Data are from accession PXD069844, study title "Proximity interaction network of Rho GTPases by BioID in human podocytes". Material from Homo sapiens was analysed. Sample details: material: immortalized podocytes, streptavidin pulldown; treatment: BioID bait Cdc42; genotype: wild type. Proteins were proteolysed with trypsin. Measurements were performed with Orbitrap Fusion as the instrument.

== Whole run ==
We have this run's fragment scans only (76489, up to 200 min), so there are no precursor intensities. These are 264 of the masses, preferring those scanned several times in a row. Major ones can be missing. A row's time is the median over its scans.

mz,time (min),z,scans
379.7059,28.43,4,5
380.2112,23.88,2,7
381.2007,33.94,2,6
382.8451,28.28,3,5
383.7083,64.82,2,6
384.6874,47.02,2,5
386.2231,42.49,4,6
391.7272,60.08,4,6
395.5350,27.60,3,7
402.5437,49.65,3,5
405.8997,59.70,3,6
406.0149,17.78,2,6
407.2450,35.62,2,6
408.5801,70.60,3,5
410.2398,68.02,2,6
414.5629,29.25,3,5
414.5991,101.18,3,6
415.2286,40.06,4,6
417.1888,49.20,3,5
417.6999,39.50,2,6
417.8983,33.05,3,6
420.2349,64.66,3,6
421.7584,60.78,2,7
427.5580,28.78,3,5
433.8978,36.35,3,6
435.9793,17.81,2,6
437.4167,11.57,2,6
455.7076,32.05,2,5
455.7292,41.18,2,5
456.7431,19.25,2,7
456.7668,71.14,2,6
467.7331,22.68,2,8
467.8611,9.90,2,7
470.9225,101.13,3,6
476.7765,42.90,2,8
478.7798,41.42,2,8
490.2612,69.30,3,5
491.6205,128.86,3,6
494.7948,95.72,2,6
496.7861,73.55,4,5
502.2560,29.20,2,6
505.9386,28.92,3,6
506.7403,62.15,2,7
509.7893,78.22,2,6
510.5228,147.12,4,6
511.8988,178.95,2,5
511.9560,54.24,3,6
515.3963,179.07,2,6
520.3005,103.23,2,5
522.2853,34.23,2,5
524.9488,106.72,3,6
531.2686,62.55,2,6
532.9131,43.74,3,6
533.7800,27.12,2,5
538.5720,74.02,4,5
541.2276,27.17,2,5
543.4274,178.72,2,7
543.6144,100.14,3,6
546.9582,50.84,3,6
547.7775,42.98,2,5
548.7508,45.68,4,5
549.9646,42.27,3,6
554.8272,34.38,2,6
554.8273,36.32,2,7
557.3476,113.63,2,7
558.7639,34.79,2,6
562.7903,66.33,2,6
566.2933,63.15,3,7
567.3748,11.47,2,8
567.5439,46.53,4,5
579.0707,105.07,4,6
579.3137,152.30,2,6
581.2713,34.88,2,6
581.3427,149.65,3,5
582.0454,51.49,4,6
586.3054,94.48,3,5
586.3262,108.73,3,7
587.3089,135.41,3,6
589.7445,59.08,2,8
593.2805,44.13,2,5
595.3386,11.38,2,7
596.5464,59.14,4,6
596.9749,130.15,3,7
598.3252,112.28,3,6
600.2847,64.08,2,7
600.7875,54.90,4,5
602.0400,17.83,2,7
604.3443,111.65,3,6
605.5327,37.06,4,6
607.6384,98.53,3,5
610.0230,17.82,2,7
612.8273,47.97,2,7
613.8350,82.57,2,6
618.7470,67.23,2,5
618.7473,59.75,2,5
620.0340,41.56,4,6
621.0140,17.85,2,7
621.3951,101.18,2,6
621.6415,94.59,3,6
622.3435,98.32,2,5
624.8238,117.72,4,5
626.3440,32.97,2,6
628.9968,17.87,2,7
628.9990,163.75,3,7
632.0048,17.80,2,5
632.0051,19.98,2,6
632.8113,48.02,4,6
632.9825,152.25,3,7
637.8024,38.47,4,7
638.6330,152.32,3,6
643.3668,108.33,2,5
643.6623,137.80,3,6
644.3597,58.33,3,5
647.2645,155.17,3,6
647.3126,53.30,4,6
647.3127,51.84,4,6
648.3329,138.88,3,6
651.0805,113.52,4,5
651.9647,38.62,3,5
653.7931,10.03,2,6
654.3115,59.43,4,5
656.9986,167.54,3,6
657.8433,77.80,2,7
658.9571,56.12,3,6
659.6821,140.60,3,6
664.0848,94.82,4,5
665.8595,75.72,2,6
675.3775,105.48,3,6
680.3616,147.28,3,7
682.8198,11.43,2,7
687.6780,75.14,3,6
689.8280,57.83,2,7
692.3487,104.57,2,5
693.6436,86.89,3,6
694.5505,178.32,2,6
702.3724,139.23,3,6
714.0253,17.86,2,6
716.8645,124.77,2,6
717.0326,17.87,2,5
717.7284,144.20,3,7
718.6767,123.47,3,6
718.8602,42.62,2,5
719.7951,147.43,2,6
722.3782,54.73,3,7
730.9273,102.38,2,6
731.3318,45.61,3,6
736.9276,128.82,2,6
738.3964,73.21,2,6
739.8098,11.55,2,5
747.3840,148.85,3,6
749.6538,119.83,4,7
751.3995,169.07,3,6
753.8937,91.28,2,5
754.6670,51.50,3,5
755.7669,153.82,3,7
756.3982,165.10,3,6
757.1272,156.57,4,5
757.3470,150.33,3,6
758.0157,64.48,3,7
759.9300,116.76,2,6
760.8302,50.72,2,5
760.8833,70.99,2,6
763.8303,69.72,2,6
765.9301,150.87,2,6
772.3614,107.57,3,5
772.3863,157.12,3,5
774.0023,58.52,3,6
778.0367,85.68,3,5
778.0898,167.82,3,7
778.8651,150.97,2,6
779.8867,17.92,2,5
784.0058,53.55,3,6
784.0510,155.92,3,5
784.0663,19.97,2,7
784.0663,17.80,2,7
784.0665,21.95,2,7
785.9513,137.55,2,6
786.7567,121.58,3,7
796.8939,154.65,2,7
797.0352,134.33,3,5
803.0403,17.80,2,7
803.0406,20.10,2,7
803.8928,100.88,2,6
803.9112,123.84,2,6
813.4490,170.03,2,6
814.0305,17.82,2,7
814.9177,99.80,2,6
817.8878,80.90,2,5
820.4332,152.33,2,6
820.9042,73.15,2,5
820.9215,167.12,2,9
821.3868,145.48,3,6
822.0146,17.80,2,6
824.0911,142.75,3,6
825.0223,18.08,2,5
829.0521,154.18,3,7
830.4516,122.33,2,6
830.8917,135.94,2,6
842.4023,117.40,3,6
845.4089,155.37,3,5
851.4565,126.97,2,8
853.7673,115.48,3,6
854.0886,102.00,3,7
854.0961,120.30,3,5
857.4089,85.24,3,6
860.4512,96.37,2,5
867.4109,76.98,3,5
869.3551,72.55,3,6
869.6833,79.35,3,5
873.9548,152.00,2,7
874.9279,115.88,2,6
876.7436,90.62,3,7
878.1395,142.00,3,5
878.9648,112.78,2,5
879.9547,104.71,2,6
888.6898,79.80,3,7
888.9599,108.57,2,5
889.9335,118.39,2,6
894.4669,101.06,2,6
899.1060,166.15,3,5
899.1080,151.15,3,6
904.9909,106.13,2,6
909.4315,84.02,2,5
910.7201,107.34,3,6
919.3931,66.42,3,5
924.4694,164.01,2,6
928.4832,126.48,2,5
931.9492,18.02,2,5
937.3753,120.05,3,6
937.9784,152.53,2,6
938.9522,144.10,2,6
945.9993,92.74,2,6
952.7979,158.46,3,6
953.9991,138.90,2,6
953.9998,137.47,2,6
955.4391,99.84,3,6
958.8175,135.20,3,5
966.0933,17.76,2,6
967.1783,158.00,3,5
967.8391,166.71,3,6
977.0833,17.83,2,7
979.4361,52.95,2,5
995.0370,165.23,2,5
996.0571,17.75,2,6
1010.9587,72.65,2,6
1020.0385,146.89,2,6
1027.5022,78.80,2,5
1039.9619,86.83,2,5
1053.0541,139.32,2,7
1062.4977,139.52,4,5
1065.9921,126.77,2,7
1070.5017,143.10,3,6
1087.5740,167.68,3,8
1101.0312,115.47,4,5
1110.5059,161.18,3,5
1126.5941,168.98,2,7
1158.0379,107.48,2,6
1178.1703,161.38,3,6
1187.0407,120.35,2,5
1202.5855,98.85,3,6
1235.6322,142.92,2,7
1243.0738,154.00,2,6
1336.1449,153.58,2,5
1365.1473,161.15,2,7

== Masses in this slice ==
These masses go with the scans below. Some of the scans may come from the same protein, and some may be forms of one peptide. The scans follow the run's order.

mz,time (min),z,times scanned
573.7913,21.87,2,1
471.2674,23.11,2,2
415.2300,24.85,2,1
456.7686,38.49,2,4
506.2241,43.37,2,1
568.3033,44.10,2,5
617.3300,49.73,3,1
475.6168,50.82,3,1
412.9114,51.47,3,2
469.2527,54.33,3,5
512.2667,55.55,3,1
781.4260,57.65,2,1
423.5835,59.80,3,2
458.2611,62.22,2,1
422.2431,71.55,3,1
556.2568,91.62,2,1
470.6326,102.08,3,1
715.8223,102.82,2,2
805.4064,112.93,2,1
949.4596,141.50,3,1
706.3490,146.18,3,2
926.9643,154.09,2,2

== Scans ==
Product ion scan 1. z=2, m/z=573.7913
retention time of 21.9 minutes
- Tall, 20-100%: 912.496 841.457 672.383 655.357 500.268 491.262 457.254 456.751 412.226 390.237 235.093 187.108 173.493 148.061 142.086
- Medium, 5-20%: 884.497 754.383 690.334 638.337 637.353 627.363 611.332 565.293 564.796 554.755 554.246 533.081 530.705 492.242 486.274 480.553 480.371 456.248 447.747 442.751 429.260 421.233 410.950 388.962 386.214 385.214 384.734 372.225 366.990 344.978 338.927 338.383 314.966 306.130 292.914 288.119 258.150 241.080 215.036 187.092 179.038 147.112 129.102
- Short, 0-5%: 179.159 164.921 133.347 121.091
Peptide candidates:
1) RTQAPTK[Carboxymethyl]ASE	likely, 75%
2) something else	long shot, 25%
Annotated peaks:
148.061  y1
235.093  y2
306.130  y3
690.334  y6
386.214  b3
457.254  b4
655.357  b6
841.457  b7
421.233  b7²⁺
912.496  b8
456.751  b8²⁺
500.268  b9²⁺
288.119  y3-H2O
412.226  b7-H2O²⁺
447.747  b8-H2O²⁺
491.262  b9-H2O²⁺
429.260  a4
627.363  a6
884.497  a8
456.248  internal-APTK[Carboxymethyl]

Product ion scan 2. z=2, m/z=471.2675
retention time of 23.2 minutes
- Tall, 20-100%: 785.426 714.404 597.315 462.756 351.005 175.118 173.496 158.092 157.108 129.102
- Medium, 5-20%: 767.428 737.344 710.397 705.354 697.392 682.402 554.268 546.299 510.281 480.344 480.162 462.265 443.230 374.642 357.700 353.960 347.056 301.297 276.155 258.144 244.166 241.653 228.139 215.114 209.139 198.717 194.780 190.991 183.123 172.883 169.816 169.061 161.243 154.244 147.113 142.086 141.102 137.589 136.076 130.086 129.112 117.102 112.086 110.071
Peptide candidates:
1) RAPAGGSLGR	near certain, 99%
Annotated peaks:
175.118  y1
546.299  y6
357.700  y8²⁺
785.426  y9
510.281  b6
597.315  b7
710.397  b8
767.428  b9
157.108  y1-H2O
158.092  y1-NH3
215.114  y2-NH3
129.112  a1
682.402  a8
462.265  p-H2O²⁺
462.756  p-NH3²⁺
258.144  internal-GSL
112.086  R-NH3 immonium

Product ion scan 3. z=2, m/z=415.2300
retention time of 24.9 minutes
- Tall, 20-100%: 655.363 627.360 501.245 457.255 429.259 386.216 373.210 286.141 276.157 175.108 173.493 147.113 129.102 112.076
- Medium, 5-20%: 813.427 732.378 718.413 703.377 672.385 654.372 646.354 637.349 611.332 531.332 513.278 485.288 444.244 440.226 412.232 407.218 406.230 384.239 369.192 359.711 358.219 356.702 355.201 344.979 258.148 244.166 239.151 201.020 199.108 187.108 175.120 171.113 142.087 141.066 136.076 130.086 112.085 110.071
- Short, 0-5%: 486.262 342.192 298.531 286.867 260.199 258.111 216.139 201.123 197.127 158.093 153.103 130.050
Peptide candidates:
1) RTQAPT[Formyl]K	very likely, 90%
Annotated peaks:
147.113  y1
276.157  y2
373.210  y3
444.244  y4
386.216  b3
457.255  b4
129.102  y1-H2O
130.086  y1-NH3
258.148  y2-H2O
355.201  y3-H2O
369.192  b3-NH3
440.226  b4-NH3
358.219  a3
429.259  a4
406.230  p-H2O²⁺

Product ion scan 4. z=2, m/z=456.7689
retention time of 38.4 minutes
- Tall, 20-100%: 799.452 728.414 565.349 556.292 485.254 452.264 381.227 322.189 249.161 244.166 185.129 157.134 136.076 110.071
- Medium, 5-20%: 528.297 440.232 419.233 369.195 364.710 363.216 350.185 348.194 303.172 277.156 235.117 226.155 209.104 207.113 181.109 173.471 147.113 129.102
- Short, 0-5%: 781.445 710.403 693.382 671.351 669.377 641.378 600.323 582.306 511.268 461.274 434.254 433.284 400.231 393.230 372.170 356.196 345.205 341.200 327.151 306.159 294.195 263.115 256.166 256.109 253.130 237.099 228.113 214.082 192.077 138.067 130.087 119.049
Peptide candidates:
1) LAYIAHPK	near certain, 99%
Annotated peaks:
147.113  y1
244.166  y2
381.227  y3
452.264  y4
565.349  y5
728.414  y6
364.710  y6²⁺
799.452  y7
400.231  y7²⁺
185.129  b2
348.194  b3
461.274  b4
669.377  b6
129.102  y1-H2O
130.087  y1-NH3
226.155  y2-H2O
363.216  y3-H2O
434.254  y4-H2O
356.196  y6-NH3²⁺
157.134  a2
433.284  a4
641.378  a6
181.109  internal-AH-CO
209.104  internal-AH
249.161  internal-YI-CO
277.156  internal-YI
306.159  internal-AHP
322.189  internal-IAH
419.233  internal-AYIA
485.254  internal-YIAH
110.071  H immonium
136.076  Y immonium

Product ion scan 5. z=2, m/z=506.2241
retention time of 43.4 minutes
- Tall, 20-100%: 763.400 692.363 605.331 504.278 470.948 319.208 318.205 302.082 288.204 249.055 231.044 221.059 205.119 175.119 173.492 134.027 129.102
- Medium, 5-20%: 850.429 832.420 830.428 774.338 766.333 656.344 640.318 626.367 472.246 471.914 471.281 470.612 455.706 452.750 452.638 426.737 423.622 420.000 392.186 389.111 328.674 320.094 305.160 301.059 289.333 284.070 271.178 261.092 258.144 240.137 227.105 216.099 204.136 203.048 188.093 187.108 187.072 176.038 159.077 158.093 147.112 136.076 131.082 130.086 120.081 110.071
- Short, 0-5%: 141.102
Peptide candidates:
1) C[Carboxymethyl]SASTTDLR	near certain, 99%
Annotated peaks:
175.119  y1
288.204  y2
504.278  y4
605.331  y5
692.363  y6
763.400  y7
850.429  y8
249.055  b2
320.094  b3
158.093  y1-NH3
271.178  y2-NH3
832.420  y8-H2O
231.044  b2-H2O
302.082  b3-H2O
389.111  b4-H2O
134.027  a1
221.059  a2
131.082  internal-SA-CO
159.077  internal-SA

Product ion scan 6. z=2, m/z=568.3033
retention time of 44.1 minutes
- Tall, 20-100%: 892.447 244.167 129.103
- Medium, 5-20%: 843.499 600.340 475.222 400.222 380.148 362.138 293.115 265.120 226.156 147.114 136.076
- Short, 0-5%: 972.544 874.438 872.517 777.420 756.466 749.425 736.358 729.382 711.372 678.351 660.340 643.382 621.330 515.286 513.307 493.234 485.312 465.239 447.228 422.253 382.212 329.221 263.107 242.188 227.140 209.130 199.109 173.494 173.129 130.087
Peptide candidates:
1) YESLKGVDPK	near certain, 99%
Annotated peaks:
147.114  y1
244.167  y2
515.286  y5
643.382  y6
756.466  y7
843.499  y8
422.253  y8²⁺
972.544  y9
293.115  b2
380.148  b3
493.234  b4
621.330  b5
678.351  b6
777.420  b7
892.447  b8
129.103  y1-H2O
130.087  y1-NH3
226.156  y2-H2O
227.140  y2-NH3
362.138  b3-H2O
475.222  b4-H2O
660.340  b6-H2O
874.438  b8-H2O
265.120  a2
465.239  a4
749.425  a7
242.188  internal-LK
329.221  internal-SLK
400.222  internal-KGVD
136.076  Y immonium

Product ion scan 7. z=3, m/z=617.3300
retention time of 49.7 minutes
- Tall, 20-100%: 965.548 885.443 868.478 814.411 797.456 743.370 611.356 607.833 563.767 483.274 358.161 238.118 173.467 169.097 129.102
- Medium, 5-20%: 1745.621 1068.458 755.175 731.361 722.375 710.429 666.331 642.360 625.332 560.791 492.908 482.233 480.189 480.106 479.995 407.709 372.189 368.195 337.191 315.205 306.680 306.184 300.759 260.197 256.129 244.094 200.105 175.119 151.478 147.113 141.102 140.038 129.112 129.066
Peptide candidates:
1) DQTKAQAAAPASVPAQAPK	near certain, 99%
Annotated peaks:
147.113  y1
315.205  y3
611.356  y6
306.184  y6²⁺
710.429  y7
797.456  y8
868.478  y9
965.548  y10
483.274  y10²⁺
244.094  b2
743.370  b7
372.189  b7²⁺
814.411  b8
407.709  b8²⁺
885.443  b9
129.102  y1-H2O
141.102  internal-AP-CO
169.097  internal-AP
200.105  internal-AQ
238.118  internal-PAS-H2O
256.129  internal-PAS
368.195  internal-PAQA

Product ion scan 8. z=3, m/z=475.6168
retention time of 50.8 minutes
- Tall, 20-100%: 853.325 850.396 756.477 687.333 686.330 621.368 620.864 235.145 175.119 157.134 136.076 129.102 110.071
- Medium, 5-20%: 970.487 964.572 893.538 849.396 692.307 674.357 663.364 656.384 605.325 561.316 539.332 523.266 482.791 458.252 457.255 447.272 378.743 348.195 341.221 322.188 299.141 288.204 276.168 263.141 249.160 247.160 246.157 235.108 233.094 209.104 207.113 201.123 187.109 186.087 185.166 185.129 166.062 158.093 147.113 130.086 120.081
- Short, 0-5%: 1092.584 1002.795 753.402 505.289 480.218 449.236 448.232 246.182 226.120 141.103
Peptide candidates:
1) LAYIAHPK[Carboxymethyl]LGKR	toss-up, 40%
2) LAYIAHPKLGK[Carboxymethyl]R	long shot, 35%
3) something else	long shot, 25%
The doubt is over which residue is modified.
Annotated peaks for the first candidate:
175.119  y1
756.477  y6
378.743  y6²⁺
893.538  y7
447.272  y7²⁺
964.572  y8
482.791  y8²⁺
539.332  y9²⁺
620.864  y10²⁺
656.384  y11²⁺
185.129  b2
348.195  b3
158.093  y1-NH3
157.134  a2
207.113  internal-AY-CO
209.104  internal-AH
235.108  internal-AY
322.188  internal-IAH
110.071  H immonium
136.076  Y immonium
621.368  y10²⁺ 13C

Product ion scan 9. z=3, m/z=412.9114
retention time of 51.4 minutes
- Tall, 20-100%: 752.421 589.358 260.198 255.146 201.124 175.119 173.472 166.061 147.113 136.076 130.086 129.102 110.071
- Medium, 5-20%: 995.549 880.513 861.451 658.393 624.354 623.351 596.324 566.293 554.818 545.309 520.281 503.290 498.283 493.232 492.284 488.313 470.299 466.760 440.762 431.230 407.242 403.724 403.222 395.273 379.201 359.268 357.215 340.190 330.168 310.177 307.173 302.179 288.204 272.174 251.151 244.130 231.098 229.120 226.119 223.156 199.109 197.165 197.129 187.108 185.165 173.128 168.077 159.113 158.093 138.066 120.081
Peptide candidates:
1) KIDKYTEVLK	near certain, 99%
Annotated peaks:
147.113  y1
260.198  y2
359.268  y3
488.313  y4
589.358  y5
752.421  y6
880.513  y7
440.762  y7²⁺
995.549  y8
498.283  y8²⁺
554.818  y9²⁺
357.215  b3
129.102  y1-H2O
130.086  y1-NH3
470.299  y4-H2O
340.190  b3-NH3
431.230  b7-NH3²⁺
407.242  p-NH3³⁺
330.168  internal-TEV
493.232  internal-YTEV
520.281  internal-IDKY
136.076  Y immonium

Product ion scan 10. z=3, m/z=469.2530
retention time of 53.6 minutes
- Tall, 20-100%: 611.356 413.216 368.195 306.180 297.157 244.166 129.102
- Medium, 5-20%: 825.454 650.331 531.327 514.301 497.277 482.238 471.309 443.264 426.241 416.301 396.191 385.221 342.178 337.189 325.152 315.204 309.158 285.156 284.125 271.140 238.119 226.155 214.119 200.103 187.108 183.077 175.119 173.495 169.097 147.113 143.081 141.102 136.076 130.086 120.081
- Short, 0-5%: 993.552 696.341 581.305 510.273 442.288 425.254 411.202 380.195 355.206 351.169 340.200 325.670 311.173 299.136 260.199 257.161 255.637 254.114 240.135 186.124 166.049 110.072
Against scan 7, this peptide measures about 444.23 Da lighter. Shared peaks include scan 7's y1, y3, y6 and y6²⁺.
Peptide candidates:
1) AQAAAPAS[Formyl]VPAQAPK	very likely, 85%
2) something else	long shot, 15%
Annotated peaks:
147.113  y1
244.166  y2
315.204  y3
443.264  y4
514.301  y5
611.356  y6
306.180  y6²⁺
825.454  y8
993.552  y10
497.277  y10²⁺
200.103  b2
271.140  b3
342.178  b4
413.216  b5
510.273  b6
581.305  b7
696.341  b8
129.102  y1-H2O
130.086  y1-NH3
226.155  y2-H2O
425.254  y4-H2O
426.241  y4-NH3
183.077  b2-NH3
254.114  b3-NH3
325.152  b4-NH3
396.191  b5-NH3
385.221  a5
141.102  internal-AP-CO
143.081  internal-AA
169.097  internal-AP
214.119  internal-AAA
240.135  internal-AAP
284.125  internal-PAS[Formyl]
297.157  internal-PAQ
311.173  internal-AAAP
368.195  internal-PAQA

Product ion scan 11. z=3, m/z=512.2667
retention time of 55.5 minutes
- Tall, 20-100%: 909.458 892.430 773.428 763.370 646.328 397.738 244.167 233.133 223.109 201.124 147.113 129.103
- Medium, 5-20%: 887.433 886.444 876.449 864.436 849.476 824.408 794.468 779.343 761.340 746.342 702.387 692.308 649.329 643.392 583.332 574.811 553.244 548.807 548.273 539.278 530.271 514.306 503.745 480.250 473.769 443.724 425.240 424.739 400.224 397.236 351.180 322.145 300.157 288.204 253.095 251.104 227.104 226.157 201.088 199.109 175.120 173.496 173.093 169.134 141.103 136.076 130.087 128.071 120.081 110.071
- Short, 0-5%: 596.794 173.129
Relative to scan 6, this peptide measures about 399.19 Da heavier. Shared peaks include that scan's y1, y2 and y6. Shifted by that mass: scan 6's b2 to 692.308 (b5 here), b3 to 779.343 (b6 here), b4 to 892.430 (b7 here).
Peptide candidates:
1) [Formyl]-SQRYESLKGVDPK	toss-up, 55%
2) S[Formyl]QRYESLKGVDPK	long shot, 20%
3) something else	long shot, 25%
The doubt is over which residue is modified.
Annotated peaks for the first candidate:
147.113  y1
244.167  y2
643.392  y6
692.308  b5
779.343  b6
892.430  b7
539.278  b9²⁺
646.328  b11²⁺
129.103  y1-H2O
130.087  y1-NH3
226.157  y2-H2O
761.340  b6-H2O
530.271  b9-H2O²⁺
864.436  a7
400.224  internal-KGVD
136.076  Y immonium

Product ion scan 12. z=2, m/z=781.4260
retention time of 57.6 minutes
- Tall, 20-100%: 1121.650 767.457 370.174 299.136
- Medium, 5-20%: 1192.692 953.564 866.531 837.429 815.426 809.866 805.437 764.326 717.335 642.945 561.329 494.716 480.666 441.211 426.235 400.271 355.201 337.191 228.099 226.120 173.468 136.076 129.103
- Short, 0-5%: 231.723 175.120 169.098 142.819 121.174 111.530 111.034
Peptide candidates:
1) [Formyl]-AQAAAPASVPAQAPKR	very likely, 90%
Annotated peaks:
175.120  y1
400.271  y3
767.457  y7
866.531  y8
953.564  y9
1121.650  y11
561.329  y11²⁺
1192.692  y12
228.099  b2
299.136  b3
370.174  b4
441.211  b5
169.098  internal-AP
355.201  internal-PASV

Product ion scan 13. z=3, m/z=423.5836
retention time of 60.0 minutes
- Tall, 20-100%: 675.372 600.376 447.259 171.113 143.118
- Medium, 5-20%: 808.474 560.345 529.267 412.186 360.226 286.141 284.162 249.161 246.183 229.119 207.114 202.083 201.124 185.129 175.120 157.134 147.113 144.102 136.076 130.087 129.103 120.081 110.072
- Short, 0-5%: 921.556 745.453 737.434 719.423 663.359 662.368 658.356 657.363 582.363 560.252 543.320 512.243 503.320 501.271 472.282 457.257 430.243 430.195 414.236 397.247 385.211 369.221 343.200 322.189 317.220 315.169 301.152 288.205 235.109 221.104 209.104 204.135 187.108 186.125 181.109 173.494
Relative to scan 4, the neutral mass is about 356.21 Da heavier. Shared peaks include that scan's b2 and y1. Shifted by that mass: that scan's y2 to 600.376 (y5 here), y3 to 737.434 (y6 here), y4 to 808.474 (y7 here), y5 to 921.556 (y8 here).
Peptide candidates:
1) LAYIAHPK[Carboxymethyl]LGK	likely, 75%
2) something else	long shot, 25%
Annotated peaks:
147.113  y1
204.135  y2
317.220  y3
503.320  y4
600.376  y5
737.434  y6
369.221  y6²⁺
808.474  y7
921.556  y8
185.129  b2
129.103  y1-H2O
130.087  y1-NH3
186.125  y2-H2O
187.108  y2-NH3
157.134  a2
322.189  internal-IAH
397.247  internal-PK[Carboxymethyl]L
110.072  H immonium
136.076  Y immonium

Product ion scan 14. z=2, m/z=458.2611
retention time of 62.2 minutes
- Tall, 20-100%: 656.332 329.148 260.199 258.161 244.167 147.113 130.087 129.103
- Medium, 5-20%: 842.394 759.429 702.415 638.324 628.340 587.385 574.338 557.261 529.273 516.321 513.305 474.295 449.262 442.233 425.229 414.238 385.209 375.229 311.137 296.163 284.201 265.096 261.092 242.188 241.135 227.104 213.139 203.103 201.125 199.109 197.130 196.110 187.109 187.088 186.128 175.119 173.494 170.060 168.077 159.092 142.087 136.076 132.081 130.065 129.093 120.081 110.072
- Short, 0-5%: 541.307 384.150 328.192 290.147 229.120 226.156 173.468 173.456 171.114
Peptide candidates:
1) [Formyl]-KGDIVDIK	very likely, 90%
Annotated peaks:
147.113  y1
260.199  y2
375.229  y3
474.295  y4
587.385  y5
702.415  y6
759.429  y7
329.148  b3
442.233  b4
541.307  b5
656.332  b6
385.209  b7²⁺
130.087  y1-NH3
242.188  y2-H2O
196.110  b2-H2O
311.137  b3-H2O
638.324  b6-H2O
129.103  a1
186.128  a2
414.238  a4
513.305  a5
628.340  a6
449.262  p-H2O²⁺
201.125  internal-DI-CO
229.120  internal-DI
328.192  internal-DIV

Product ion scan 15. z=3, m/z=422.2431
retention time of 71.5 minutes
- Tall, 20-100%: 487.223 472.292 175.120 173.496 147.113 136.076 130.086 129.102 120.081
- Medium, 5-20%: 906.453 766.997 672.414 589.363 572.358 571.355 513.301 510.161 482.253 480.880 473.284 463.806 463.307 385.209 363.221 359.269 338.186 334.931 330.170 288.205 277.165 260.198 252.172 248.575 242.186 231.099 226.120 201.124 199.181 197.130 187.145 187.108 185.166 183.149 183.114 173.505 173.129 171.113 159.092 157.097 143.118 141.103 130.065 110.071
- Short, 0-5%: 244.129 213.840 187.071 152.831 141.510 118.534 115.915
Against scan 9, this peptide measures about 28.00 Da heavier. Recurring here: scan 9's y1, y2, y3 and y5. Shifted by that mass: that scan's b3 to 385.209.
Peptide candidates:
1) [Formyl]-KIDKYTEVLK	very likely, 85%
2) something else	long shot, 15%
Annotated peaks:
147.113  y1
260.198  y2
359.269  y3
589.363  y5
157.097  b1
385.209  b3
513.301  b4
906.453  b7
130.086  y1-NH3
571.355  y5-H2O
252.172  b2-H2O
330.170  b5-NH3²⁺
129.102  a1
242.186  a2
231.099  internal-TE
244.129  internal-DK
136.076  Y immonium

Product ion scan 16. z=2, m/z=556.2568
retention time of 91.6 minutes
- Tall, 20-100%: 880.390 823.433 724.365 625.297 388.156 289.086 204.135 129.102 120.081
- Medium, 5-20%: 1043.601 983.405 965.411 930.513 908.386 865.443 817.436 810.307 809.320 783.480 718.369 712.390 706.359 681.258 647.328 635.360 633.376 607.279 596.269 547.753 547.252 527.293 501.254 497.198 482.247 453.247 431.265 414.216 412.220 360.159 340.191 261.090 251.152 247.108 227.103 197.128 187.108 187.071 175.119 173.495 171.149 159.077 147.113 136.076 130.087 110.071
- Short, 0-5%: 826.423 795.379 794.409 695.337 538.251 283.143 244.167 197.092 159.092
Peptide candidates: no confident match

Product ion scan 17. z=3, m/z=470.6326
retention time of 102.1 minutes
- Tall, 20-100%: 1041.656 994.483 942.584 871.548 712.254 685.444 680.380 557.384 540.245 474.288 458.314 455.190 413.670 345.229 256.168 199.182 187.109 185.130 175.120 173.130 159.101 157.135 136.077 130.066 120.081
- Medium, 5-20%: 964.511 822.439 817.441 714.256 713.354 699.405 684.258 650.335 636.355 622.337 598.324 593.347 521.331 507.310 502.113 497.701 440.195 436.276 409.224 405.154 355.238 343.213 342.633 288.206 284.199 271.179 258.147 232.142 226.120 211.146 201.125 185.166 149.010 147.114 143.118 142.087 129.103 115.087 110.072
Peptide candidates:
1) LAAIVAK[Carboxymethyl]QVLLGR	likely, 75%
2) something else	long shot, 25%
Annotated peaks:
175.120  y1
232.142  y2
345.229  y3
458.314  y4
557.384  y5
685.444  y6
871.548  y7
436.276  y7²⁺
942.584  y8
1041.656  y9
521.331  y9²⁺
185.130  b2
256.168  b3
157.135  a2
284.199  internal-AIV
355.238  internal-AAIV

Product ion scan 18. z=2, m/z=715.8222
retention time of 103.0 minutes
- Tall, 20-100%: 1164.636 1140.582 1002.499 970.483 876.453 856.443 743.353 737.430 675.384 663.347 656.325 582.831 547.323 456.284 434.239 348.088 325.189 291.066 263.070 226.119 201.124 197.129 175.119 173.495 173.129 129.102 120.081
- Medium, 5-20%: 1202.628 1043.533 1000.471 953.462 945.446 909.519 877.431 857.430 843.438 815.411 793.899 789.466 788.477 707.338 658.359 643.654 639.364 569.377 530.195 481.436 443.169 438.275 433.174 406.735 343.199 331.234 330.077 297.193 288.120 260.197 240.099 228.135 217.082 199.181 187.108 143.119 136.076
Peptide candidates:
1) C[Carboxymethyl]EGINISGNFYR	near certain, 99%
Annotated peaks:
175.119  y1
656.325  y5
743.353  y6
856.443  y7
970.483  y8
1140.582  y10
291.066  b2
348.088  b3
953.462  y8-NH3
330.077  b3-H2O
443.169  b4-H2O
263.070  a2
120.081  F immonium
136.076  Y immonium

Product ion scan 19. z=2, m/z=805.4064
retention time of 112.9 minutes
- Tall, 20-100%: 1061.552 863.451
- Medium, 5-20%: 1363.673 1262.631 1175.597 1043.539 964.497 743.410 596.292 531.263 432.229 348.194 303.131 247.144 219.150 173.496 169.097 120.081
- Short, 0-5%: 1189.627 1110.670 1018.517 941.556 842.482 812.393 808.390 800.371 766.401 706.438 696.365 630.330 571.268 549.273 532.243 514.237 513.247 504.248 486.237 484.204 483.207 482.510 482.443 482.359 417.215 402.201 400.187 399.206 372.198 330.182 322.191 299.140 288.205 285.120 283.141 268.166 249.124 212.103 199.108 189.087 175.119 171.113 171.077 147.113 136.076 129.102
Peptide candidates:
1) VFTSNPTPAVLC[Carboxymethyl]FR	near certain, 99%
Annotated peaks:
175.119  y1
322.191  y2
483.207  y3
596.292  y4
766.401  y6
863.451  y7
432.229  y7²⁺
964.497  y8
1061.552  y9
1175.597  y10
1262.631  y11
1363.673  y12
247.144  b2
348.194  b3
549.273  b5
1043.539  y9-H2O
330.182  b3-H2O
417.215  b4-H2O
531.263  b5-H2O
532.243  b5-NH3
219.150  a2
169.097  internal-PA
171.077  internal-TS-H2O
171.113  internal-AV
189.087  internal-TS
199.108  internal-PT
212.103  internal-NP
249.124  internal-FT
268.166  internal-PAV
285.120  internal-TSN-H2O
303.131  internal-TSN
400.187  internal-TSNP
120.081  F immonium

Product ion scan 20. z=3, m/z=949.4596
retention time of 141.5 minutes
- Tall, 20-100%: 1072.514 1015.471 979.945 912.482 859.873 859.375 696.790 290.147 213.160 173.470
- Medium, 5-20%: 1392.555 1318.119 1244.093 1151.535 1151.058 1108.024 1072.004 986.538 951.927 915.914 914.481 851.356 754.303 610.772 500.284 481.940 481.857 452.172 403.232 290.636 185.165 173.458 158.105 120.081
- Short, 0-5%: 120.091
Peptide candidates:
1) VIFWSALAGAIPLN[Deamidated]GDSEEEANRDDR	very likely, 90%
Annotated peaks:
290.147  y2
610.772  y10²⁺
1392.555  y12
696.790  y12²⁺
754.303  y13²⁺
859.375  y15²⁺
915.914  y16²⁺
979.945  y18²⁺
1015.471  y19²⁺
1072.004  y20²⁺
1244.093  y23²⁺
213.160  b2
185.165  a2
120.081  F immonium
859.873  y15²⁺ 13C
1072.514  y20²⁺ 13C

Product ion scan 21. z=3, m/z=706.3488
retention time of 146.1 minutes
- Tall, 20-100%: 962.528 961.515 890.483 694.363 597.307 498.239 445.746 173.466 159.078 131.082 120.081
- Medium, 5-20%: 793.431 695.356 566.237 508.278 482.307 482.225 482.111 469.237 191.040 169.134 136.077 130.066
Peptide candidates:
1) SASNYSQLGTFAPVWDVFK	very likely, 90%
Annotated peaks:
508.278  y4
694.363  y5
793.431  y6
890.483  y7
445.746  y7²⁺
961.515  y8
159.078  b2
131.082  a2
498.239  internal-PVWD
597.307  internal-PVWDV
120.081  F immonium
136.077  Y immonium

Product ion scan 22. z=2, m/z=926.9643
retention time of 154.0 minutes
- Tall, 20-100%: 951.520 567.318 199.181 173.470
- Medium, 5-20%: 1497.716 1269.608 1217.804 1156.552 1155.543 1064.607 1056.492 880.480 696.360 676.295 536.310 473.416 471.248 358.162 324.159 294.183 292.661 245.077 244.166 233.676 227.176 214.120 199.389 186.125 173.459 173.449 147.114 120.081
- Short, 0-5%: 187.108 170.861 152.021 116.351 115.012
Peptide candidates:
1) ILEDLNVDEFEEIFK	near certain, 99%
Annotated peaks:
147.114  y1
294.183  y2
536.310  y4
1056.492  y8
1155.543  y9
1269.608  y10
1497.716  y12
227.176  b2
471.248  b4
199.181  a2
358.162  internal-LED
120.081  F immonium
1156.552  y9 13C
Likely also present: NVFDEAILAALEPPEPK (2+, m/z 926.99): b2 214.120, y2 244.166, y5 567.318, b6 676.295, y6 696.360, y8 880.480, y9 951.520, y10 1064.607

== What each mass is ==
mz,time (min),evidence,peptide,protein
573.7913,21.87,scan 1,RTQAPTK[Carboxymethyl]ASE (uncertain),"RPL29, if the peptide is right"
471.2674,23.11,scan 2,RAPAGGSLGR,LSG1
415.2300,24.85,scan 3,RTQAPT[Formyl]K,RPL29
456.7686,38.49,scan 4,LAYIAHPK,RPL29
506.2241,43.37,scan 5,C[Carboxymethyl]SASTTDLR,FCHO2
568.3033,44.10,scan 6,YESLKGVDPK,RPL29
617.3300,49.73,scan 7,DQTKAQAAAPASVPAQAPK,RPL29
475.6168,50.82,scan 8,LAYIAHPK[Carboxymethyl]LGKR (only a guess),"RPL29, if the peptide is right"
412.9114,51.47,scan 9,KIDKYTEVLK,RPL13A
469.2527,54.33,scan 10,AQAAAPAS[Formyl]VPAQAPK,RPL29
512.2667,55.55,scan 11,[Formyl]-SQRYESLKGVDPK (uncertain),"RPL29, if the peptide is right"
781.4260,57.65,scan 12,[Formyl]-AQAAAPASVPAQAPKR,RPL29
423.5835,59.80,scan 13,LAYIAHPK[Carboxymethyl]LGK (uncertain),"RPL29, if the peptide is right"
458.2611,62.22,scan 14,[Formyl]-KGDIVDIK,RPL21
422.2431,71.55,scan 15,[Formyl]-KIDKYTEVLK,RPL13A
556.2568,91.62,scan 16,unknown,-
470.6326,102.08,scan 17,LAAIVAK[Carboxymethyl]QVLLGR (uncertain),"RPL13A, if the peptide is right"
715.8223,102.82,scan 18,C[Carboxymethyl]EGINISGNFYR,RPL13A
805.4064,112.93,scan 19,VFTSNPTPAVLC[Carboxymethyl]FR,FCHO2
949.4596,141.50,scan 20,VIFWSALAGAIPLN[Deamidated]GDSEEEANRDDR,LSG1
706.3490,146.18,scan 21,SASNYSQLGTFAPVWDVFK,FCHO2
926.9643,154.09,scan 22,ILEDLNVDEFEEIFK,FMNL2

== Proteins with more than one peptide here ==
- Scans 2 and 20: 2 peptides of Large subunit GTPase 1 homolog (LSG1, Q9H089). These scans cover residues 5-14 and 236-261 of its 658 residues.
- Scans 3, 4, 6, 7, 10 and 12: 6 peptides of Large ribosomal subunit protein eL29 (RPL29, P47914). These scans cover residues 29-38, 96-103 and 131-156 of its 159 residues. Scans 1, 8, 11 and 13 may belong here too.
- Scans 5, 19 and 21: 3 peptides of F-BAR domain only protein 2 (FCHO2, Q0JRZ9). These scans cover residues 59-77, 584-597 and 679-687 of its 810 residues.
- Scans 9, 15 and 18: 2 peptides of Large ribosomal subunit protein uL13 (RPL13A, P40429). These scans cover residues 38-49 and 188-197 of its 203 residues. Scan 17 may belong here too.